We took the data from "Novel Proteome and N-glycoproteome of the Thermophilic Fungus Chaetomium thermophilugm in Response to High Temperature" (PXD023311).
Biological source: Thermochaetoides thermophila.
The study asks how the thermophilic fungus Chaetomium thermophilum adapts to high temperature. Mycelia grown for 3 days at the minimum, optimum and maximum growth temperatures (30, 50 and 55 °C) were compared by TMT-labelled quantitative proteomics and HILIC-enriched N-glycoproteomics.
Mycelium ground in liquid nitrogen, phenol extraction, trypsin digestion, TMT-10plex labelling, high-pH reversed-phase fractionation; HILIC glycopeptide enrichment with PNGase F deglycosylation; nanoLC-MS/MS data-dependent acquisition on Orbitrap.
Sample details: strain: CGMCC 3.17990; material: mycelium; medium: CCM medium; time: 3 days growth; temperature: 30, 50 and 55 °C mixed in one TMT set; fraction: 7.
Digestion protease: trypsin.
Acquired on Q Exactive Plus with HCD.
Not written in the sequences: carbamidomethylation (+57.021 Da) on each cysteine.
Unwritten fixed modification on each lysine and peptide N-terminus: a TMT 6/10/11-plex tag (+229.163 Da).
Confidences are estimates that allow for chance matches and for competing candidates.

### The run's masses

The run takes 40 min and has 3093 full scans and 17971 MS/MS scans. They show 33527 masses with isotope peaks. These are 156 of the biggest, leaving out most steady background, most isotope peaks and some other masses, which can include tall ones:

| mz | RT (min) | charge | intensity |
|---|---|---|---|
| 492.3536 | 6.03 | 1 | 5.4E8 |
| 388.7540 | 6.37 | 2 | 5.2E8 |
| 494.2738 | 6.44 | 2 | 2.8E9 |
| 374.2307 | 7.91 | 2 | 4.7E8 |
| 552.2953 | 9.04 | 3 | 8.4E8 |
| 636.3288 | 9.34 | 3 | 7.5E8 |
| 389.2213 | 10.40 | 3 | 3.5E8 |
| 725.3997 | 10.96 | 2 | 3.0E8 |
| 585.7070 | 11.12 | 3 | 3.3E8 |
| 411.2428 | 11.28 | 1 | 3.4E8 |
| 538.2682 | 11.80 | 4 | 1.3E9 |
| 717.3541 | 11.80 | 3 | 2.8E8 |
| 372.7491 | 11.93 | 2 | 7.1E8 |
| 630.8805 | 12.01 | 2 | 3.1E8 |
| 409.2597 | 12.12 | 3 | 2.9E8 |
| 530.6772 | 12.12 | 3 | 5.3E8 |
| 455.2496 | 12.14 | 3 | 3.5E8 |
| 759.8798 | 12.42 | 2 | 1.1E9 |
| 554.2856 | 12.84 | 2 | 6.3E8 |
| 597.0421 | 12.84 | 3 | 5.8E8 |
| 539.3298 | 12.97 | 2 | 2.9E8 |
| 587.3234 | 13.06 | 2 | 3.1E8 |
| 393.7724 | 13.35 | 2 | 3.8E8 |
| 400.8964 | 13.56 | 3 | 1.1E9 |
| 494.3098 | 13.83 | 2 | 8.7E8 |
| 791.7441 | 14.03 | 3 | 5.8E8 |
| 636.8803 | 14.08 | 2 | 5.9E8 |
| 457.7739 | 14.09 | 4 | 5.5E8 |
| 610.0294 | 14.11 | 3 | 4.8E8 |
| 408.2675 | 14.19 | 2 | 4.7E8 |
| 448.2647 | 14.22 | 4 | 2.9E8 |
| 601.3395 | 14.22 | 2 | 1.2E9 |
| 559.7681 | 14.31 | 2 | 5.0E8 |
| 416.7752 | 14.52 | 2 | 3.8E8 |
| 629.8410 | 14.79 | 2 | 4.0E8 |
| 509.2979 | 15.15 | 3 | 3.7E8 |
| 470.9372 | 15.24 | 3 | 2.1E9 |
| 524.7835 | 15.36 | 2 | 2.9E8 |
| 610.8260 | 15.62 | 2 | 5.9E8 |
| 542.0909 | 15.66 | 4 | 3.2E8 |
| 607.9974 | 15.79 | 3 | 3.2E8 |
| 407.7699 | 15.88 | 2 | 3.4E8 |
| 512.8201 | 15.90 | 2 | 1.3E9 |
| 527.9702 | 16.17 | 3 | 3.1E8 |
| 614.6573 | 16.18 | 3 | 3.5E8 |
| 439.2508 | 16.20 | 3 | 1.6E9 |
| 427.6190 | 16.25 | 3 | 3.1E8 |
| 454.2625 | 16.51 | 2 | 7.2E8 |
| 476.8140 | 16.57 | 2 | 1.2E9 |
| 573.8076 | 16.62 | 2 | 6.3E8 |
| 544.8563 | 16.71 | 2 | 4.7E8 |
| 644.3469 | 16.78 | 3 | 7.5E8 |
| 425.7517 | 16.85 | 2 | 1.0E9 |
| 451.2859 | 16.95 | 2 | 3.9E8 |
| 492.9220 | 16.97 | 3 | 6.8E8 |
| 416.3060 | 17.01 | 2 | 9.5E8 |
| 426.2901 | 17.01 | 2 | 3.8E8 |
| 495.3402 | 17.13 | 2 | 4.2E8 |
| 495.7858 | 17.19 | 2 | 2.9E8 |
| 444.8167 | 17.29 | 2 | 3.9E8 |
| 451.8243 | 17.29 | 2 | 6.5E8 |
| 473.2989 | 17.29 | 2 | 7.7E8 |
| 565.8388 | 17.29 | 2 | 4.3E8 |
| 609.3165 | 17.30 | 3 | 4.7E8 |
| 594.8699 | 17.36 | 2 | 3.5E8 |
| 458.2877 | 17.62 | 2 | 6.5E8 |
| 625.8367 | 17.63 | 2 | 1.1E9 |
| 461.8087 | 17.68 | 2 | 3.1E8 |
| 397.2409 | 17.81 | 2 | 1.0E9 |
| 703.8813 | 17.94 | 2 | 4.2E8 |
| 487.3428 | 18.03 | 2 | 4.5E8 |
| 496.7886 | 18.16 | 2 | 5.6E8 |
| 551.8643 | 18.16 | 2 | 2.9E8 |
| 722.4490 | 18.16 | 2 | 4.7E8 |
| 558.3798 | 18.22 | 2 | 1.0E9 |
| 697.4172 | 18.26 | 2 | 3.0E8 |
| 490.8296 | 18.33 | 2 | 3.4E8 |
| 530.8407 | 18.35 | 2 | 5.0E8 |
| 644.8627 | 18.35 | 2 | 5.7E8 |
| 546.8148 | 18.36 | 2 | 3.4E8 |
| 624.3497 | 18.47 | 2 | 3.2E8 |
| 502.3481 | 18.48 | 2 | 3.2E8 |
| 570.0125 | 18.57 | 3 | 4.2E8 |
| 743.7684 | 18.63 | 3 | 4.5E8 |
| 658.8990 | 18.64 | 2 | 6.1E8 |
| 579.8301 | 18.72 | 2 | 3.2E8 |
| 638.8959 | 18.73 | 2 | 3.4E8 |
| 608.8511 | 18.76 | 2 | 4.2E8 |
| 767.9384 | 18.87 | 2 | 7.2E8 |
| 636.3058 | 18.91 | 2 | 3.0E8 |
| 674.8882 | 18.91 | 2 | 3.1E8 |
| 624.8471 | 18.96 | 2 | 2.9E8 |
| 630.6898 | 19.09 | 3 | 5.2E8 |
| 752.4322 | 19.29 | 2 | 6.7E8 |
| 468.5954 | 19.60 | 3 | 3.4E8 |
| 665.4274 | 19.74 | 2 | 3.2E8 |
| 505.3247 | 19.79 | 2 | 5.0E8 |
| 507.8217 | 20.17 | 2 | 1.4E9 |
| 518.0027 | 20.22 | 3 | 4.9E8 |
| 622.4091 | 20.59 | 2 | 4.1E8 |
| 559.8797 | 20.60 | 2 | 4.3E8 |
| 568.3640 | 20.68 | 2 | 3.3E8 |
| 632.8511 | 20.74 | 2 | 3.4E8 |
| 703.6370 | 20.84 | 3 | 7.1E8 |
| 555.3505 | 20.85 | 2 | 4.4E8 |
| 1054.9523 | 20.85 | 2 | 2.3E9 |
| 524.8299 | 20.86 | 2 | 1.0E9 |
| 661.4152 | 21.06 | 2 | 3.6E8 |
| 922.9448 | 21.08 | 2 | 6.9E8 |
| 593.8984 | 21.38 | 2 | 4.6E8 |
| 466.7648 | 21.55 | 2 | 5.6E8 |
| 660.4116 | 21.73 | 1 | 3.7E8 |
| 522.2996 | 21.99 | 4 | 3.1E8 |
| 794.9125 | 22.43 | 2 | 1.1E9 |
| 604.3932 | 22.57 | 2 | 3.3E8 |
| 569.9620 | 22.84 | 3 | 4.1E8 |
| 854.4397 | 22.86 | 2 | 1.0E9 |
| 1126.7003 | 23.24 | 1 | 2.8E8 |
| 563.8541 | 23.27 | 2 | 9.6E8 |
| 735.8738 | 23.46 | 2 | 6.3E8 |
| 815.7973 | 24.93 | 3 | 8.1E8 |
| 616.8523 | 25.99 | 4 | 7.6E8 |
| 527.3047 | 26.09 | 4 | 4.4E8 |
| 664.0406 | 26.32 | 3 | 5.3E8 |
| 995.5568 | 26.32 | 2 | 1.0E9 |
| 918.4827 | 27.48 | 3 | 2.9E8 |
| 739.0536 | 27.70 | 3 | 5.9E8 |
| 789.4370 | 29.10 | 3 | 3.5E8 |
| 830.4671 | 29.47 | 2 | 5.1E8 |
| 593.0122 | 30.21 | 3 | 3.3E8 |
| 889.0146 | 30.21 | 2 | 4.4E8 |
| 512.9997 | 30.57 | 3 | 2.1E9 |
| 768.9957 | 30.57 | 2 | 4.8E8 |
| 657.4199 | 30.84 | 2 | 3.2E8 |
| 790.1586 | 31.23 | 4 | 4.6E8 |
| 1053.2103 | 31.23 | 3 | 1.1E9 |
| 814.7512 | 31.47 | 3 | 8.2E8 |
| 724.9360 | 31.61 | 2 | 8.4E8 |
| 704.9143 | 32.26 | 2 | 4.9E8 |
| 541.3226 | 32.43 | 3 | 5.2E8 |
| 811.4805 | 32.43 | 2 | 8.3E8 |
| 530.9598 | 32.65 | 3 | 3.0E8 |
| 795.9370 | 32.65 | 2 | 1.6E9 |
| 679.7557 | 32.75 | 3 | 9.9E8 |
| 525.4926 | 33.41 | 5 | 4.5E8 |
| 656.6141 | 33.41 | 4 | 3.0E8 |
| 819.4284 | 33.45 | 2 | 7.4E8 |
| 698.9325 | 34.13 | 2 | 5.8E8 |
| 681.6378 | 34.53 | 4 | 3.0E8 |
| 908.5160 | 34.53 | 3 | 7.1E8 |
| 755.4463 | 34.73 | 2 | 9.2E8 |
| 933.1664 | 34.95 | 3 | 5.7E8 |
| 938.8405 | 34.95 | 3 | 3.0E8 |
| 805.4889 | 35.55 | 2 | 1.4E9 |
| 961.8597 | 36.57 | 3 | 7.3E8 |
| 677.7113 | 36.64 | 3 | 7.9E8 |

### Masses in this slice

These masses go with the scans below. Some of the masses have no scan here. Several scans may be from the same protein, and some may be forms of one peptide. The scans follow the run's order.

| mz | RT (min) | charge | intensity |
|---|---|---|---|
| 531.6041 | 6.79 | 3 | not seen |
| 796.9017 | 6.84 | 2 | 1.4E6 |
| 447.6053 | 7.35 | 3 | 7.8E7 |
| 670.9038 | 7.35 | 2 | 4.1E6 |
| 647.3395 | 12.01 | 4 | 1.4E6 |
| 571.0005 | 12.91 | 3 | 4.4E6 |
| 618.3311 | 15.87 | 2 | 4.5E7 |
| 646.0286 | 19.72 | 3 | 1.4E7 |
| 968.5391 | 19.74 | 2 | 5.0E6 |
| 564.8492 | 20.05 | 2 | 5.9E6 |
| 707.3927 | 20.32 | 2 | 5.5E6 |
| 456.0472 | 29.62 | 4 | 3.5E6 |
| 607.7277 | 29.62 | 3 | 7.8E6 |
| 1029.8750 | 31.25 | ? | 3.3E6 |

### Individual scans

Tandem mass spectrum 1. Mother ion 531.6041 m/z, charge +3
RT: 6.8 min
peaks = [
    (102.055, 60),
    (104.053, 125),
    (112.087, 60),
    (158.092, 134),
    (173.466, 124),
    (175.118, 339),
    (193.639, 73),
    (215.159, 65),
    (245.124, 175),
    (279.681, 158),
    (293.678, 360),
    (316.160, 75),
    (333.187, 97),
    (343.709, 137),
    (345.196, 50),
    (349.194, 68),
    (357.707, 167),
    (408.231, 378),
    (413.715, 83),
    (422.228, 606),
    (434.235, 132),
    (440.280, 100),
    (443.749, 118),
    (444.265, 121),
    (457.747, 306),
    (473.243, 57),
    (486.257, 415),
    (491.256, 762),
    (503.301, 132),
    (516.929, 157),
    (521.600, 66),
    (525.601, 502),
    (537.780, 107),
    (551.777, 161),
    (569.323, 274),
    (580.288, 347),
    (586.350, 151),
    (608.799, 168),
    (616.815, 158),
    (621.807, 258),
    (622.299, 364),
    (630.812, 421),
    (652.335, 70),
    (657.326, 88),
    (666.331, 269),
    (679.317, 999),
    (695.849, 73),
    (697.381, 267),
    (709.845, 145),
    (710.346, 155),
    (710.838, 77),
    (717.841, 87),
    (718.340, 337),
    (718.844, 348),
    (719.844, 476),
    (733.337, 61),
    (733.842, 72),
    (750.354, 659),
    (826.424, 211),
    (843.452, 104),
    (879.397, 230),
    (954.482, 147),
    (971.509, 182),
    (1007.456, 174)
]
Matched peaks:
175.118	y1 +R
333.187	y3 +AS
434.235	y4 +T
491.256	y5 +G
622.299	y6 +M
679.317	y7 +G
750.354	y8 +A
879.397	y9 +E
1007.456	y10 +Q
193.639	b1^2+ +R
586.350	b3 +AE
293.678	b3^2+
357.707	b4^2+ +Q
843.452	b5 +E
422.228	b5^2+
457.747	b6^2+ +A
971.509	b7 +G
486.257	b7^2+
551.777	b8^2+ +M
580.288	b9^2+ +G
630.812	b10^2+ +T
666.331	b11^2+ +A
709.845	b12^2+ +S
158.092	y1-NH3
245.124	y2-NH3
316.160	y3-NH3
473.243	y5-H2O
440.280	b2-NH3
569.323	b3-NH3
697.381	b4-NH3
349.194	b4-NH3^2+
826.424	b5-NH3
413.715	b5-NH3^2+
954.482	b7-NH3
621.807	b10-H2O^2+
657.326	b11-H2O^2+
525.601	prec-H2O^3+
102.055	immonium E
104.053	immonium M
112.087	immonium R-NH3
710.346	b12^2+ 13C
Likeliest peptide: RAEQEAGMGTASR
ID confidence: 99%
Source protein: Twinfilin (CTHT_0021560, G0S3K3, Chaetomium thermophilum)

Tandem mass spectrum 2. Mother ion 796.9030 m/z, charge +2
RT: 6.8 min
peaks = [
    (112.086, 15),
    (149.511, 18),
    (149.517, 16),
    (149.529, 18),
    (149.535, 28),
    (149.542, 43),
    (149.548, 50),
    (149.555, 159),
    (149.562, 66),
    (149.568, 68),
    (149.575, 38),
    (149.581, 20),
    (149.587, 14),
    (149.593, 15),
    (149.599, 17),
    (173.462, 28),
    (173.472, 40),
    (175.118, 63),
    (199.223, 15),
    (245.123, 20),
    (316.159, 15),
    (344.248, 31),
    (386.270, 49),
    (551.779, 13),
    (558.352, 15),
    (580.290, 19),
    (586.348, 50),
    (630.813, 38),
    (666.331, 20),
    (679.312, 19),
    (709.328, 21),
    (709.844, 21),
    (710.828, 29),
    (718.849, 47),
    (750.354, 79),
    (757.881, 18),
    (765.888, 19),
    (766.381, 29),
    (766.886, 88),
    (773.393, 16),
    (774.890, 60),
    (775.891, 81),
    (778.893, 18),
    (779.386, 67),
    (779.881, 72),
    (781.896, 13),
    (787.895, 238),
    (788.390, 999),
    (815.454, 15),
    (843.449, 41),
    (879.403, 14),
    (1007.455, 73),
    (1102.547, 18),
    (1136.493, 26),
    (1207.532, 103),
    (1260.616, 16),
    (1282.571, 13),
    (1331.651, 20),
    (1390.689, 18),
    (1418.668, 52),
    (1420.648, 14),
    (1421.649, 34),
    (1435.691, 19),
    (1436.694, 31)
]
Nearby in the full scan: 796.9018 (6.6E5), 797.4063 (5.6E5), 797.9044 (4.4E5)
The same neutral mass as scan 1, in a different charge state and at about the same time. Recurring here: that scan's b10^2+, b11^2+, b12^2+, y1, y7, y8, y9 and y10.
Matched peaks:
175.118	y1 +R
679.312	y7
750.354	y8 +A
879.403	y9 +E
1007.455	y10 +Q
1136.493	y11 +E
1207.532	y12 +A
386.270	b1 +R
586.348	b3 +AE
843.449	b5 +QE
1102.547	b8 +AGM
551.779	b8^2+
580.290	b9^2+ +G
1260.616	b10 +T
630.813	b10^2+
1331.651	b11 +A
666.331	b11^2+
709.844	b12^2+ +S
245.123	y2-NH3
316.159	y3-NH3
558.352	a3
815.454	a5
787.895	prec-H2O^2+
788.390	prec-NH3^2+
112.086	immonium R-NH3
Likeliest peptide: RAEQEAGMGTASR
ID confidence: 99%
Source protein: Twinfilin (CTHT_0021560, G0S3K3, Chaetomium thermophilum)

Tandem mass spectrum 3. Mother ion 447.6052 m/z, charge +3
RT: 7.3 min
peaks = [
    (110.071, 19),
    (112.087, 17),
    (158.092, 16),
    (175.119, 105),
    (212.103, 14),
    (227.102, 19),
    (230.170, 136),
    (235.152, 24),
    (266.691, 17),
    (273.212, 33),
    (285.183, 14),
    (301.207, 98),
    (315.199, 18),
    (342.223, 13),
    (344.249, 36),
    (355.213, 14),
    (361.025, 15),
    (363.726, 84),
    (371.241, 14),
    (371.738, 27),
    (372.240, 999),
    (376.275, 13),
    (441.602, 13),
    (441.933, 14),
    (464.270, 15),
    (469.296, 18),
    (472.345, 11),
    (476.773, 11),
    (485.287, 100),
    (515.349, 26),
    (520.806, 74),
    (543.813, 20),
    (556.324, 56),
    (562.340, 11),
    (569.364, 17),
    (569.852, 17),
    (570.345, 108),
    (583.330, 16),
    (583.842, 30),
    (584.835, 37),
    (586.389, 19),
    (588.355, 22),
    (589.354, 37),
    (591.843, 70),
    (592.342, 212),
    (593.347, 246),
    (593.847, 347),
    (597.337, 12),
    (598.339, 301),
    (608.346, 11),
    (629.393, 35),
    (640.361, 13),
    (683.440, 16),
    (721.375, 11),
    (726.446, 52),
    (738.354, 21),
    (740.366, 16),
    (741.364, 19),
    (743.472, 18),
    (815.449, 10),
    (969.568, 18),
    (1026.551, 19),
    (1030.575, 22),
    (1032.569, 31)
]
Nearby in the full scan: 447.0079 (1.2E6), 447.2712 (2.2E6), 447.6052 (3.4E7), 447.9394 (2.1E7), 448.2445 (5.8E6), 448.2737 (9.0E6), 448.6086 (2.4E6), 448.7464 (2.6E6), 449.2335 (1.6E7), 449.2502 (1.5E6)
Matched peaks:
175.119	y1 +R
266.691	y2^2+ +K
743.472	y4 +PN
969.568	y6 +PE
485.287	y6^2+
520.806	y7^2+ +A
301.207	b1 +A
372.240	b2 +A
469.296	b3 +P
598.339	b4 +E
158.092	y1-NH3
515.349	y2-NH3
629.393	y3-NH3
315.199	y3-NH3^2+
726.446	y4-NH3
363.726	y4-NH3^2+
476.773	y6-NH3^2+
273.212	a1
344.249	a2
570.345	a4
441.602	prec-H2O^3+
441.933	prec-NH3^3+
212.103	int PN
227.102	int PE
569.364	int PNK
112.087	immonium R-NH3
230.170	whole tag
Likeliest peptide: AAPEPNKR
ID confidence: 99%
Source protein: Putative polyadenylated RNA protein (CTHT_0071140, G0SFK3, Chaetomium thermophilum)

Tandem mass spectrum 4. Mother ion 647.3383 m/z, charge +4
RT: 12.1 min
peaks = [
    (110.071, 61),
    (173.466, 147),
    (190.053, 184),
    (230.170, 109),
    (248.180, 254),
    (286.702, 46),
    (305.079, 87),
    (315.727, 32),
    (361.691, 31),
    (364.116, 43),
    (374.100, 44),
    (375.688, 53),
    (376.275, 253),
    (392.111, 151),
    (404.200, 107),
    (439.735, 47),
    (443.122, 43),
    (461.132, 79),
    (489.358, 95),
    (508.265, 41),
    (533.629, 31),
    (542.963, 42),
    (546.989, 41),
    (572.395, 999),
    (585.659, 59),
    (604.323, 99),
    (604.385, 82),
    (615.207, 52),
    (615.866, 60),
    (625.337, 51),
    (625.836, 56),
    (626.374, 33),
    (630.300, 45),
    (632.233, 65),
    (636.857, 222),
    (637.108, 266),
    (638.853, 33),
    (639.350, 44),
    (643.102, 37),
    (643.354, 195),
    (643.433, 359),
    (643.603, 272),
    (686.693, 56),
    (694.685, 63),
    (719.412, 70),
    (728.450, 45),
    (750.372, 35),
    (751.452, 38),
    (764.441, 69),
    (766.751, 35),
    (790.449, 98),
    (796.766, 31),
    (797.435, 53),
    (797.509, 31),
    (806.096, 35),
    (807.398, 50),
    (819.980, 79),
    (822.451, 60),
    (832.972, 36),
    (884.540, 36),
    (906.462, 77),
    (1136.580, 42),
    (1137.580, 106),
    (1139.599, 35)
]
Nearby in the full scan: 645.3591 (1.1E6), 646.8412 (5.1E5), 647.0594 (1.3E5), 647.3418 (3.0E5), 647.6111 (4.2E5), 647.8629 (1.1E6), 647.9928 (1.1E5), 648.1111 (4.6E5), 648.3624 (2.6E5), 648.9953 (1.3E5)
Matched peaks: no assignments
Likeliest peptide: unknown

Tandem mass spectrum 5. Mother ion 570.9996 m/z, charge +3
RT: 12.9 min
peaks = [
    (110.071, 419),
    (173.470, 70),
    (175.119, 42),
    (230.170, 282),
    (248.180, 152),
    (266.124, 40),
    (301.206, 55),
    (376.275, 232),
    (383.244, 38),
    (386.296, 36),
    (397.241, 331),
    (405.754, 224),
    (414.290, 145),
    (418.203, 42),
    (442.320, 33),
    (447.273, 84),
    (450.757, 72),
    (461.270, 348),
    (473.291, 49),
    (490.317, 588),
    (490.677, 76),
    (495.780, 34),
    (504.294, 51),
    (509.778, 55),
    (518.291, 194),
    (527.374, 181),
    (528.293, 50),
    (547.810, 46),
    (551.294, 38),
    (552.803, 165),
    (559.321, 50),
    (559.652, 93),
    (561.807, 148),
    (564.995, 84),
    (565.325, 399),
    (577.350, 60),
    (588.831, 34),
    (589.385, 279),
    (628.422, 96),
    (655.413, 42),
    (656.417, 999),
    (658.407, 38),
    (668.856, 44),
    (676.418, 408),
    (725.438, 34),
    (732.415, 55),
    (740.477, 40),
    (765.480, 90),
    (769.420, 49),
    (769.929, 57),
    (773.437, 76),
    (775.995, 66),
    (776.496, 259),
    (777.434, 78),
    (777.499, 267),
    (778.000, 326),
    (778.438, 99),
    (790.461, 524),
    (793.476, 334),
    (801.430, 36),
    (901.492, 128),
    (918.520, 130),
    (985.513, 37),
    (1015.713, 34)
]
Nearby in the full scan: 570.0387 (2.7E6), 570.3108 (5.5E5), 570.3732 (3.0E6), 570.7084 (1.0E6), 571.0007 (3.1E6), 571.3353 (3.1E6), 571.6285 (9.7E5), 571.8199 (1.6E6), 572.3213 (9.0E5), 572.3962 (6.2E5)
Matched peaks:
376.275	y1 +K
490.317	y2 +N
589.385	y3 +V
676.418	y4 +S
790.461	y5 +N
918.520	y6 +Q
528.293	y7^2+ +H
301.206	b1 +A
414.290	b2 +I
527.374	b3 +L
656.417	b4 +E
793.476	b5 +H
397.241	b5^2+
461.270	b6^2+ +Q
518.291	b7^2+ +N
561.807	b8^2+ +S
473.291	y2-NH3
658.407	y4-H2O
773.437	y5-NH3
901.492	y6-NH3
450.757	y6-H2O^2+
509.778	b7-NH3^2+
552.803	b8-H2O^2+
386.296	a2
628.422	a4
765.480	a5
564.995	prec-H2O^3+
565.325	prec-NH3^3+
266.124	int HQ
110.071	immonium H
230.170	whole tag
Likeliest peptide: AILEHQNSVNK
ID confidence: 99%
Source protein: Phosphatase 2C-like protein (CTHT_0026620, G0S6L3, Chaetomium thermophilum)

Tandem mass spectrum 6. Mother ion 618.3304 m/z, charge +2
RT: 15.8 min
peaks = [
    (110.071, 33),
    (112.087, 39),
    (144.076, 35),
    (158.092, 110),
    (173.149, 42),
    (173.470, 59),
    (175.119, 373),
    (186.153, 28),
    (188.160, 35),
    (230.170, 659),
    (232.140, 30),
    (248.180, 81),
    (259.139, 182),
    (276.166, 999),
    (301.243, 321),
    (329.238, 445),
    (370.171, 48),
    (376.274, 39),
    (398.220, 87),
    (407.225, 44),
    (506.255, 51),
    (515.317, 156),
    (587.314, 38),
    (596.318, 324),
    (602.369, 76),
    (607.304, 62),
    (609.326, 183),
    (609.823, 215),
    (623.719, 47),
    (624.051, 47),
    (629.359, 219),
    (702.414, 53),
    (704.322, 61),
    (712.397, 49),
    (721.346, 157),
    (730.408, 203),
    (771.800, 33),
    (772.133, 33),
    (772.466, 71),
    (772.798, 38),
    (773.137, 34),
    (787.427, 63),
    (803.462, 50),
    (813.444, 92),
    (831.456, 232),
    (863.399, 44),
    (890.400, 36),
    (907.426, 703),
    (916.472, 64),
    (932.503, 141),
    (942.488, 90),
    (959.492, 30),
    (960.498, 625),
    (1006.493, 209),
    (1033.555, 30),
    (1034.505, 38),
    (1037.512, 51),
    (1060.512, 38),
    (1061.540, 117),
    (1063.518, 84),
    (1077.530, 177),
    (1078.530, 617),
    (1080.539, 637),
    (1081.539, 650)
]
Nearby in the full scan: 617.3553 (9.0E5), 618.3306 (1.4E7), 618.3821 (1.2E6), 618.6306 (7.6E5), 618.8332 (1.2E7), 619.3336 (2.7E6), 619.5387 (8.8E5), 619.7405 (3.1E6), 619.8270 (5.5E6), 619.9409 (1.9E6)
Matched peaks:
175.119	y1 +R
276.166	y2 +T
506.255	y4 +TE
607.304	y5 +T
721.346	y6 +N
907.426	y7 +W
329.238	b1 +V
515.317	b2 +W
629.359	b3 +N
730.408	b4 +T
831.456	b5 +T
960.498	b6 +E
1061.540	b7 +T
158.092	y1-NH3
259.139	y2-NH3
704.322	y6-NH3
890.400	y7-NH3
712.397	b4-H2O
813.444	b5-H2O
942.488	b6-H2O
301.243	a1
702.414	a4
803.462	a5
932.503	a6
1033.555	a7
609.326	prec-H2O^2+
609.823	prec-NH3^2+
112.087	immonium R-NH3
230.170	whole tag
Likeliest peptide: VWNTTETR
ID confidence: 99%
Source protein: Uncharacterized protein (CTHT_0017570, G0S2K7, Chaetomium thermophilum)

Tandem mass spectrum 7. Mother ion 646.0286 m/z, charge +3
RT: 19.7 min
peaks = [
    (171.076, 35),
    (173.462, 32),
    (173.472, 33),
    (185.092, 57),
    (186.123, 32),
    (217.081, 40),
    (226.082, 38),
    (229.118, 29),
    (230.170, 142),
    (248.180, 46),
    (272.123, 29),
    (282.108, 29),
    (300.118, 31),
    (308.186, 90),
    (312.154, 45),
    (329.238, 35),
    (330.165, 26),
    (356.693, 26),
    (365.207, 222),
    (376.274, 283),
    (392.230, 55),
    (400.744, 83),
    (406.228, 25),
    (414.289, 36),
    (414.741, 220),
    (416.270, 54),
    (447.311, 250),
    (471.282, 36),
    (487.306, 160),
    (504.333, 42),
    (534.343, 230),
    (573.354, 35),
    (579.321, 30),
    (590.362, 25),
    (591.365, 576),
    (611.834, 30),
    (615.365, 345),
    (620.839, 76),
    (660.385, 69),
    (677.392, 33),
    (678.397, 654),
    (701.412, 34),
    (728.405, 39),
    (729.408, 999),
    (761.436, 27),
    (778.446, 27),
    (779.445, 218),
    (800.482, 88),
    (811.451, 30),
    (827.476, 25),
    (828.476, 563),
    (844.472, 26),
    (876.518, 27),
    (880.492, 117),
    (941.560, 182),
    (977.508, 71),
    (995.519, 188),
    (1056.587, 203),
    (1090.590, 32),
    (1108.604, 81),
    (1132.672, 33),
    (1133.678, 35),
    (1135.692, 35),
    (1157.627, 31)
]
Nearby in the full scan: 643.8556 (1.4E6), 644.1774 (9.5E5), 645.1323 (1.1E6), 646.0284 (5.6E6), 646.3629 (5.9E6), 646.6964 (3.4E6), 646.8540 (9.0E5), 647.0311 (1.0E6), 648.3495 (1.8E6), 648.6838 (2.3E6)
Matched peaks:
376.274	y1 +K
447.311	y2 +A
534.343	y3 +S
591.365	y4 +G
678.397	y5 +S
779.445	y6 +T
880.492	y7 +T
995.519	y8 +D
1108.604	y9 +L
329.238	b1 +V
416.270	b2 +S
487.306	b3 +A
615.365	b4 +Q
729.408	b5 +N
828.476	b6 +V
941.560	b7 +L
1056.587	b8 +D
1157.627	b9 +T
573.354	y4-H2O
660.385	y5-H2O
761.436	y6-H2O
977.508	y8-H2O
1090.590	y9-H2O
811.451	b6-NH3
701.412	a5
800.482	a6
217.081	int DT
229.118	int LD
312.154	int LDT-H2O
330.165	int LDT
230.170	whole tag
Likeliest peptide: VSAQNVLDTTSGSAK
ID confidence: 99%
Source protein: Phosphatase 2C-like protein (CTHT_0026620, G0S6L3, Chaetomium thermophilum)

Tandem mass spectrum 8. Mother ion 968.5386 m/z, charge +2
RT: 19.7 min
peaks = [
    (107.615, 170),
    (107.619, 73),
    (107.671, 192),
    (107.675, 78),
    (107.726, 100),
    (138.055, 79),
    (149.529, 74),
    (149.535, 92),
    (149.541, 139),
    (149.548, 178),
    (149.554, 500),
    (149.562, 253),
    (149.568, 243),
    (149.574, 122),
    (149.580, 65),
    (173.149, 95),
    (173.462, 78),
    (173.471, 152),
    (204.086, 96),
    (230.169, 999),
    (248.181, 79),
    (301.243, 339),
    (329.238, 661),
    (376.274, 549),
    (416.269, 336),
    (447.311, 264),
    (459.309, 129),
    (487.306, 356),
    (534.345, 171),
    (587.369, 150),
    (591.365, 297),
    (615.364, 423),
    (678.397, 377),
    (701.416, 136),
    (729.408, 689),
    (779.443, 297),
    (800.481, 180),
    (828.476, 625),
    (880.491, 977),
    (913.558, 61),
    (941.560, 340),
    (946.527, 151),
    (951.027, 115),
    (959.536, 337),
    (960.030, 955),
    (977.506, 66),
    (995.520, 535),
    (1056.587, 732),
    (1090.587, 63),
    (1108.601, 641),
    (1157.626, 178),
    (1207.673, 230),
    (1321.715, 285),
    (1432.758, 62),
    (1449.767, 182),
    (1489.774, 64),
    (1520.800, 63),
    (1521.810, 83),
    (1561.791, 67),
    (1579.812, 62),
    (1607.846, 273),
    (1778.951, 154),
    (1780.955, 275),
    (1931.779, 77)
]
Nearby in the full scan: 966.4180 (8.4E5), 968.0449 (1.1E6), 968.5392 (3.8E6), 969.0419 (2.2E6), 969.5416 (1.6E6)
Same neutral mass as scan 7, in a different charge state and at about the same time. Recurring here: scan 7's y2, y3, y4, y5, y6, y7, y8 and y9.
Matched peaks:
376.274	y1 +K
447.311	y2 +A
534.345	y3 +S
591.365	y4 +G
678.397	y5 +S
779.443	y6 +T
880.491	y7 +T
995.520	y8 +D
1108.601	y9 +L
1207.673	y10 +V
1321.715	y11 +N
1449.767	y12 +Q
1520.800	y13 +A
1607.846	y14 +S
329.238	b1 +V
416.269	b2 +S
487.306	b3 +A
615.364	b4 +Q
729.408	b5 +N
828.476	b6 +V
941.560	b7 +L
1056.587	b8 +D
1157.626	b9 +T
1489.774	b13
977.506	y8-H2O
1090.587	y9-H2O
301.243	a1
459.309	a3
587.369	a4
701.416	a5
800.481	a6
913.558	a7
959.536	prec-H2O^2+
960.030	prec-NH3^2+
230.169	whole tag
1521.810	y13 13C
Likeliest peptide: VSAQNVLDTTSGSAK
ID confidence: 99%
Source protein: Phosphatase 2C-like protein (CTHT_0026620, G0S6L3, Chaetomium thermophilum)

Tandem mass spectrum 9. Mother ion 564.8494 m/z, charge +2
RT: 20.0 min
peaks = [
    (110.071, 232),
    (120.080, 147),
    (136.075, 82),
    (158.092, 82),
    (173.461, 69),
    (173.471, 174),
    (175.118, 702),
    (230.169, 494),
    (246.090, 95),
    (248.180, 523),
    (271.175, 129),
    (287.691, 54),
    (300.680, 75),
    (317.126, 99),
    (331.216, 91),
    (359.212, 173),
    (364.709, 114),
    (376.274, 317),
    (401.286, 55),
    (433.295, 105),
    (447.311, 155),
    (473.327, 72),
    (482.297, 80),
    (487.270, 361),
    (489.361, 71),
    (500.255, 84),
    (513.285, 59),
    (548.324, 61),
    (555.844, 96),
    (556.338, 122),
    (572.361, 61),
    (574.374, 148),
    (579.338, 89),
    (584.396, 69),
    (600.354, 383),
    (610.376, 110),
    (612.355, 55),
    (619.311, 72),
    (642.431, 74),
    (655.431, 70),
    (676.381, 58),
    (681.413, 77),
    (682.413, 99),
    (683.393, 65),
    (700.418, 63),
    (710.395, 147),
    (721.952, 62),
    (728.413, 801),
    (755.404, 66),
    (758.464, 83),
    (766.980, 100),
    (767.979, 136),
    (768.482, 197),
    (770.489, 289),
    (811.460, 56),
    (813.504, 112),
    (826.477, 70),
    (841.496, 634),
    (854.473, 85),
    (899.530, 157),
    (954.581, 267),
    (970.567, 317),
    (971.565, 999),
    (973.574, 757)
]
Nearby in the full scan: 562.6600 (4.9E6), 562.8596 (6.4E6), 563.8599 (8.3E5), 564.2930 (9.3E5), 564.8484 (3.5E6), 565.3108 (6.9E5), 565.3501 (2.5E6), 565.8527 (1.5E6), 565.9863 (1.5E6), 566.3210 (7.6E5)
Matched peaks:
175.118	y1 +R
401.286	y3 +LL
642.431	y5 +IQ
770.489	y6 +Q
359.212	b1 +E
487.270	b2 +Q
600.354	b3 +I
728.413	b4 +Q
841.496	b5 +L
954.581	b6 +L
158.092	y1-NH3
271.175	y2-NH3
331.216	a1
572.361	a3
700.418	a4
813.504	a5
555.844	prec-H2O^2+
556.338	prec-NH3^2+
230.169	whole tag
Likeliest peptide: EQIQLLR
ID confidence: 99%
Source protein: Mediator of RNA polymerase II transcription subunit 21 (CTHT_0029550, G0S8E0, Chaetomium thermophilum)

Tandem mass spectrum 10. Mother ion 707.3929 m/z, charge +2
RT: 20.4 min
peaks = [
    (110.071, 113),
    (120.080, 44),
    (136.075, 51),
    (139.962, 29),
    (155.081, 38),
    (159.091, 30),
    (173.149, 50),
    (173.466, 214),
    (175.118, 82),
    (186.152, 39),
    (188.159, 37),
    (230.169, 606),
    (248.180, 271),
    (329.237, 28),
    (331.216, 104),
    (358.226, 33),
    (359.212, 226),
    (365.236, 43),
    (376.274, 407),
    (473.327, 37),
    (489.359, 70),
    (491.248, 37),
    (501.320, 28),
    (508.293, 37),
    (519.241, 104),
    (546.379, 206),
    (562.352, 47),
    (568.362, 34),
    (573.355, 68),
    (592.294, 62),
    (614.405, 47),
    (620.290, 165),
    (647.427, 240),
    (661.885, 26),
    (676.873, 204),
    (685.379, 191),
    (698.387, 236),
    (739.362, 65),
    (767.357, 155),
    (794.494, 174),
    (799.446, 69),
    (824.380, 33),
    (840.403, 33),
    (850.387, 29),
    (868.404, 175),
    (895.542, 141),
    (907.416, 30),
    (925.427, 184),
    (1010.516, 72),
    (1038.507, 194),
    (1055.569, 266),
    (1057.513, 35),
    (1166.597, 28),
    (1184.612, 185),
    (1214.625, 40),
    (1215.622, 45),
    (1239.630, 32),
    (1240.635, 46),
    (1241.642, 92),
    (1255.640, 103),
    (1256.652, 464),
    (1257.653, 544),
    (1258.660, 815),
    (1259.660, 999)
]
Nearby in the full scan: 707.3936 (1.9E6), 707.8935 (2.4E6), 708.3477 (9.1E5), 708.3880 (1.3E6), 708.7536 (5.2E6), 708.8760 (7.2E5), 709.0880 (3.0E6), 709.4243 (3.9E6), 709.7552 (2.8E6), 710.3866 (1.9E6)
Matched peaks:
376.274	y1 +K
489.359	y2 +L
546.379	y3 +G
647.427	y4 +T
794.494	y5 +F
895.542	y6 +T
1055.569	y7 +C
359.212	b1 +E
519.241	b2 +C
620.290	b3 +T
767.357	b4 +F
868.404	b5 +T
925.427	b6 +G
1038.507	b7 +L
850.387	b5-H2O
907.416	b6-H2O
331.216	a1
491.248	a2
592.294	a3
739.362	a4
840.403	a5
1010.516	a7
698.387	prec-H2O^2+
120.080	immonium F
230.169	whole tag
Likeliest peptide: ECTFTGLK
ID confidence: 99%
Source protein: Ubiquitin carboxyl-terminal hydrolase (CTHT_0056860, G0SCD8, Chaetomium thermophilum)

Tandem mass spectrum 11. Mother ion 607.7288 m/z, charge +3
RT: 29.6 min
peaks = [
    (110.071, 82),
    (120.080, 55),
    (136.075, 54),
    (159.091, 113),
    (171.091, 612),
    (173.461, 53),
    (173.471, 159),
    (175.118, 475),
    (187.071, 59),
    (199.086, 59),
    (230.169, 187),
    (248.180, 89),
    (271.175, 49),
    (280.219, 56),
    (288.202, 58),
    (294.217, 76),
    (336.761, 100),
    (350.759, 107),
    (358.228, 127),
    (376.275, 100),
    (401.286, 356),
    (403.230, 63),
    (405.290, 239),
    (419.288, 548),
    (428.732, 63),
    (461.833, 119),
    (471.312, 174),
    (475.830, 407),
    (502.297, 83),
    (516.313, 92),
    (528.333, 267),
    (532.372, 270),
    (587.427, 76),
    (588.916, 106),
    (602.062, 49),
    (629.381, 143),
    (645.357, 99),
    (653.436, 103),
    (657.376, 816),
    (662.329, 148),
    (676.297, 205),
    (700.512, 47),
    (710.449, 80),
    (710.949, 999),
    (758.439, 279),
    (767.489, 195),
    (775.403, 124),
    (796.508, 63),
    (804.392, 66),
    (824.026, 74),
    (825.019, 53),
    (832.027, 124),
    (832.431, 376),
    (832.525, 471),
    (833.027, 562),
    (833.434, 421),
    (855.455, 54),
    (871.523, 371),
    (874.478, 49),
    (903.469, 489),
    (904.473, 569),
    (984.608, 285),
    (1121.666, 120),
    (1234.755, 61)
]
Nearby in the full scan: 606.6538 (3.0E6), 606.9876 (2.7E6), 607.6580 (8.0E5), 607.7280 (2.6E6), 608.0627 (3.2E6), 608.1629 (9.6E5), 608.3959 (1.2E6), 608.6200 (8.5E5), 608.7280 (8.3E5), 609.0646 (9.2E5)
Matched peaks:
175.118	y1 +R
288.202	y2 +I
401.286	y3 +I
516.313	y4 +D
645.357	y5 +E
758.439	y6 +L
871.523	y7 +I
984.608	y8 +L
1121.666	y9 +H
1234.755	y10 +L
587.427	b1 +K
294.217	b1^2+
700.512	b2 +L
350.759	b2^2+
419.288	b3^2+ +H
475.830	b4^2+ +L
532.372	b5^2+ +I
588.916	b6^2+ +L
653.436	b7^2+ +E
710.949	b8^2+ +D
767.489	b9^2+ +I
824.026	b10^2+ +I
271.175	y2-NH3
110.071	immonium H
230.169	whole tag
Likeliest peptide: KLHLILEDIIR
ID confidence: 99%
Source protein: Phosphatase 2C-like protein (CTHT_0026620, G0S6L3, Chaetomium thermophilum)

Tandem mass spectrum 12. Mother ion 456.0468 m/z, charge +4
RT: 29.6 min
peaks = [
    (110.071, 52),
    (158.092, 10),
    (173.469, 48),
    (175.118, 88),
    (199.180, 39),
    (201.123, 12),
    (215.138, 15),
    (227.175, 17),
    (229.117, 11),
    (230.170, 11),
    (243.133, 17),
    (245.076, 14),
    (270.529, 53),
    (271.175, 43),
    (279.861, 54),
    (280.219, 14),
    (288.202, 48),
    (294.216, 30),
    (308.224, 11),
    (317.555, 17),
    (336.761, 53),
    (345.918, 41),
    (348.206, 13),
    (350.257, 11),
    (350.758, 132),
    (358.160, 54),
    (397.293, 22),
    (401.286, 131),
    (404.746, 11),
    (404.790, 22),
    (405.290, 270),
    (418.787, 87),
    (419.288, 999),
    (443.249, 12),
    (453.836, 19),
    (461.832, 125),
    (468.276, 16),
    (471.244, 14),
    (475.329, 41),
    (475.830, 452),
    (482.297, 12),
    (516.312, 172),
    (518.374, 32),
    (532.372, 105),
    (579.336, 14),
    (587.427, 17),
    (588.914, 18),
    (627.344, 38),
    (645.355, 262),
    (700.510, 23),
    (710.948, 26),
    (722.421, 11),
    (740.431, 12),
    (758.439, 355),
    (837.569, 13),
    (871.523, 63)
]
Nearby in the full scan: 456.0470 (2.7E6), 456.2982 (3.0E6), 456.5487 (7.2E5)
Same neutral mass as scan 11, at another charge and at about the same time. Recurring here: that scan's b8^2+, y1, y2, y3, y4, y5, y6 and y7.
Matched peaks:
175.118	y1 +R
288.202	y2 +I
401.286	y3 +I
516.312	y4 +D
645.355	y5 +E
758.439	y6 +L
871.523	y7 +I
587.427	b1 +K
294.216	b1^2+
700.510	b2 +L
350.758	b2^2+
837.569	b3 +H
419.288	b3^2+
279.861	b3^3+
475.830	b4^2+ +L
317.555	b4^3+
532.372	b5^2+ +I
588.914	b6^2+ +L
710.948	b8^2+ +ED
158.092	y1-NH3
271.175	y2-NH3
627.344	y5-H2O
740.431	y6-H2O
199.180	int LI-CO
201.123	int DI-CO
215.138	int LE-CO
227.175	int LI
229.117	int DI
243.133	int LE
245.076	int ED
358.160	int LED
471.244	int ILED
110.071	immonium H
230.170	whole tag
Likeliest peptide: KLHLILEDIIR
ID confidence: 99%
Source protein: Phosphatase 2C-like protein (CTHT_0026620, G0S6L3, Chaetomium thermophilum)

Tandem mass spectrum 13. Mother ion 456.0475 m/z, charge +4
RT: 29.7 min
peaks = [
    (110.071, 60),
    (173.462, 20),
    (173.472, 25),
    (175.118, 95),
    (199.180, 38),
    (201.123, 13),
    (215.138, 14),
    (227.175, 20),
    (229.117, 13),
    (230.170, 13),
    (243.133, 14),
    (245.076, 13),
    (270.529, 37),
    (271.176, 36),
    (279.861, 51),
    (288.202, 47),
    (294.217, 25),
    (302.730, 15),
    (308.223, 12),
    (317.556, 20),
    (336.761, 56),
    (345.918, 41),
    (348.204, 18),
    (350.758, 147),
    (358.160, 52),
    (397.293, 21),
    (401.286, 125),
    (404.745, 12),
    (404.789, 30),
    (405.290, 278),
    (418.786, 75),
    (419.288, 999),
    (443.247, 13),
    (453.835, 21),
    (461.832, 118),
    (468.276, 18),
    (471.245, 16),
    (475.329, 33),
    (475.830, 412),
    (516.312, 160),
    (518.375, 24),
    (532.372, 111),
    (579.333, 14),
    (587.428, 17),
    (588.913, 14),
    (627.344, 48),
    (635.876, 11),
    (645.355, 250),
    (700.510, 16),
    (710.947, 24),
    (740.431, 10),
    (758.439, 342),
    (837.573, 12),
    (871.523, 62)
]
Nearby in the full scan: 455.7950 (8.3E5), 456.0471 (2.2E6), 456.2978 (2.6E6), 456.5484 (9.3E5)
Same precursor as scan 12 and at about the same time. The peaks in common include scan 12's b8^2+, y1, y2, y3, y4, y5, y6 and y7.
Matched peaks:
175.118	y1 +R
288.202	y2 +I
401.286	y3 +I
516.312	y4 +D
645.355	y5 +E
758.439	y6 +L
871.523	y7 +I
587.428	b1 +K
294.217	b1^2+
700.510	b2 +L
350.758	b2^2+
837.573	b3 +H
419.288	b3^2+
279.861	b3^3+
475.830	b4^2+ +L
317.556	b4^3+
532.372	b5^2+ +I
588.913	b6^2+ +L
710.947	b8^2+ +ED
271.176	y2-NH3
627.344	y5-H2O
740.431	y6-H2O
199.180	int LI-CO
201.123	int DI-CO
215.138	int LE-CO
227.175	int LI
229.117	int DI
243.133	int LE
245.076	int ED
358.160	int LED
471.245	int ILED
110.071	immonium H
230.170	whole tag
Likeliest peptide: KLHLILEDIIR
ID confidence: 99%
Source protein: Phosphatase 2C-like protein (CTHT_0026620, G0S6L3, Chaetomium thermophilum)

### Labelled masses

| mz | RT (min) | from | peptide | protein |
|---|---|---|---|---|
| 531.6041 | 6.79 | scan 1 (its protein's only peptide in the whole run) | RAEQEAGMGTASR | Twinfilin (G0S3K3) (rests on one peptide) |
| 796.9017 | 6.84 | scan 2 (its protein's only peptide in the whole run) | RAEQEAGMGTASR | Twinfilin (G0S3K3) (rests on one peptide) |
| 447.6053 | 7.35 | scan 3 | AAPEPNKR | Putative polyadenylated RNA protein (G0SFK3) |
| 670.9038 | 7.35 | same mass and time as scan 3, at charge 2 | AAPEPNKR | Putative polyadenylated RNA protein (G0SFK3) |
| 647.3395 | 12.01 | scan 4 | unassigned | - |
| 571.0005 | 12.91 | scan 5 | AILEHQNSVNK | Phosphatase 2C-like protein (G0S6L3) |
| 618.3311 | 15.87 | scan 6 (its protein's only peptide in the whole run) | VWNTTETR | Uncharacterized protein (G0S2K7) (rests on one peptide) |
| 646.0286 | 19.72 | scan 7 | VSAQNVLDTTSGSAK | Phosphatase 2C-like protein (G0S6L3) |
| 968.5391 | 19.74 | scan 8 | VSAQNVLDTTSGSAK | Phosphatase 2C-like protein (G0S6L3) |
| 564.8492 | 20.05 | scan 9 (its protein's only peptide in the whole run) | EQIQLLR | Mediator of RNA polymerase II transcription subunit 21 (G0S8E0) (rests on one peptide) |
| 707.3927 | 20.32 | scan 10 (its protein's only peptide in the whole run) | ECTFTGLK | Ubiquitin carboxyl-terminal hydrolase (G0SCD8) (rests on one peptide) |
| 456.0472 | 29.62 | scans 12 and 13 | KLHLILEDIIR | Phosphatase 2C-like protein (G0S6L3) |
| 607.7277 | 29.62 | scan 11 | KLHLILEDIIR | Phosphatase 2C-like protein (G0S6L3) |
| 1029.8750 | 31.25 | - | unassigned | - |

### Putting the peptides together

- Scans 5, 7, 8, 11, 12 and 13: 3 peptides of Phosphatase 2C-like protein (CTHT_0026620, G0S6L3, Chaetomium thermophilum). These scans cover residues 202-212, 448-458 and 518-532 of its 573 residues.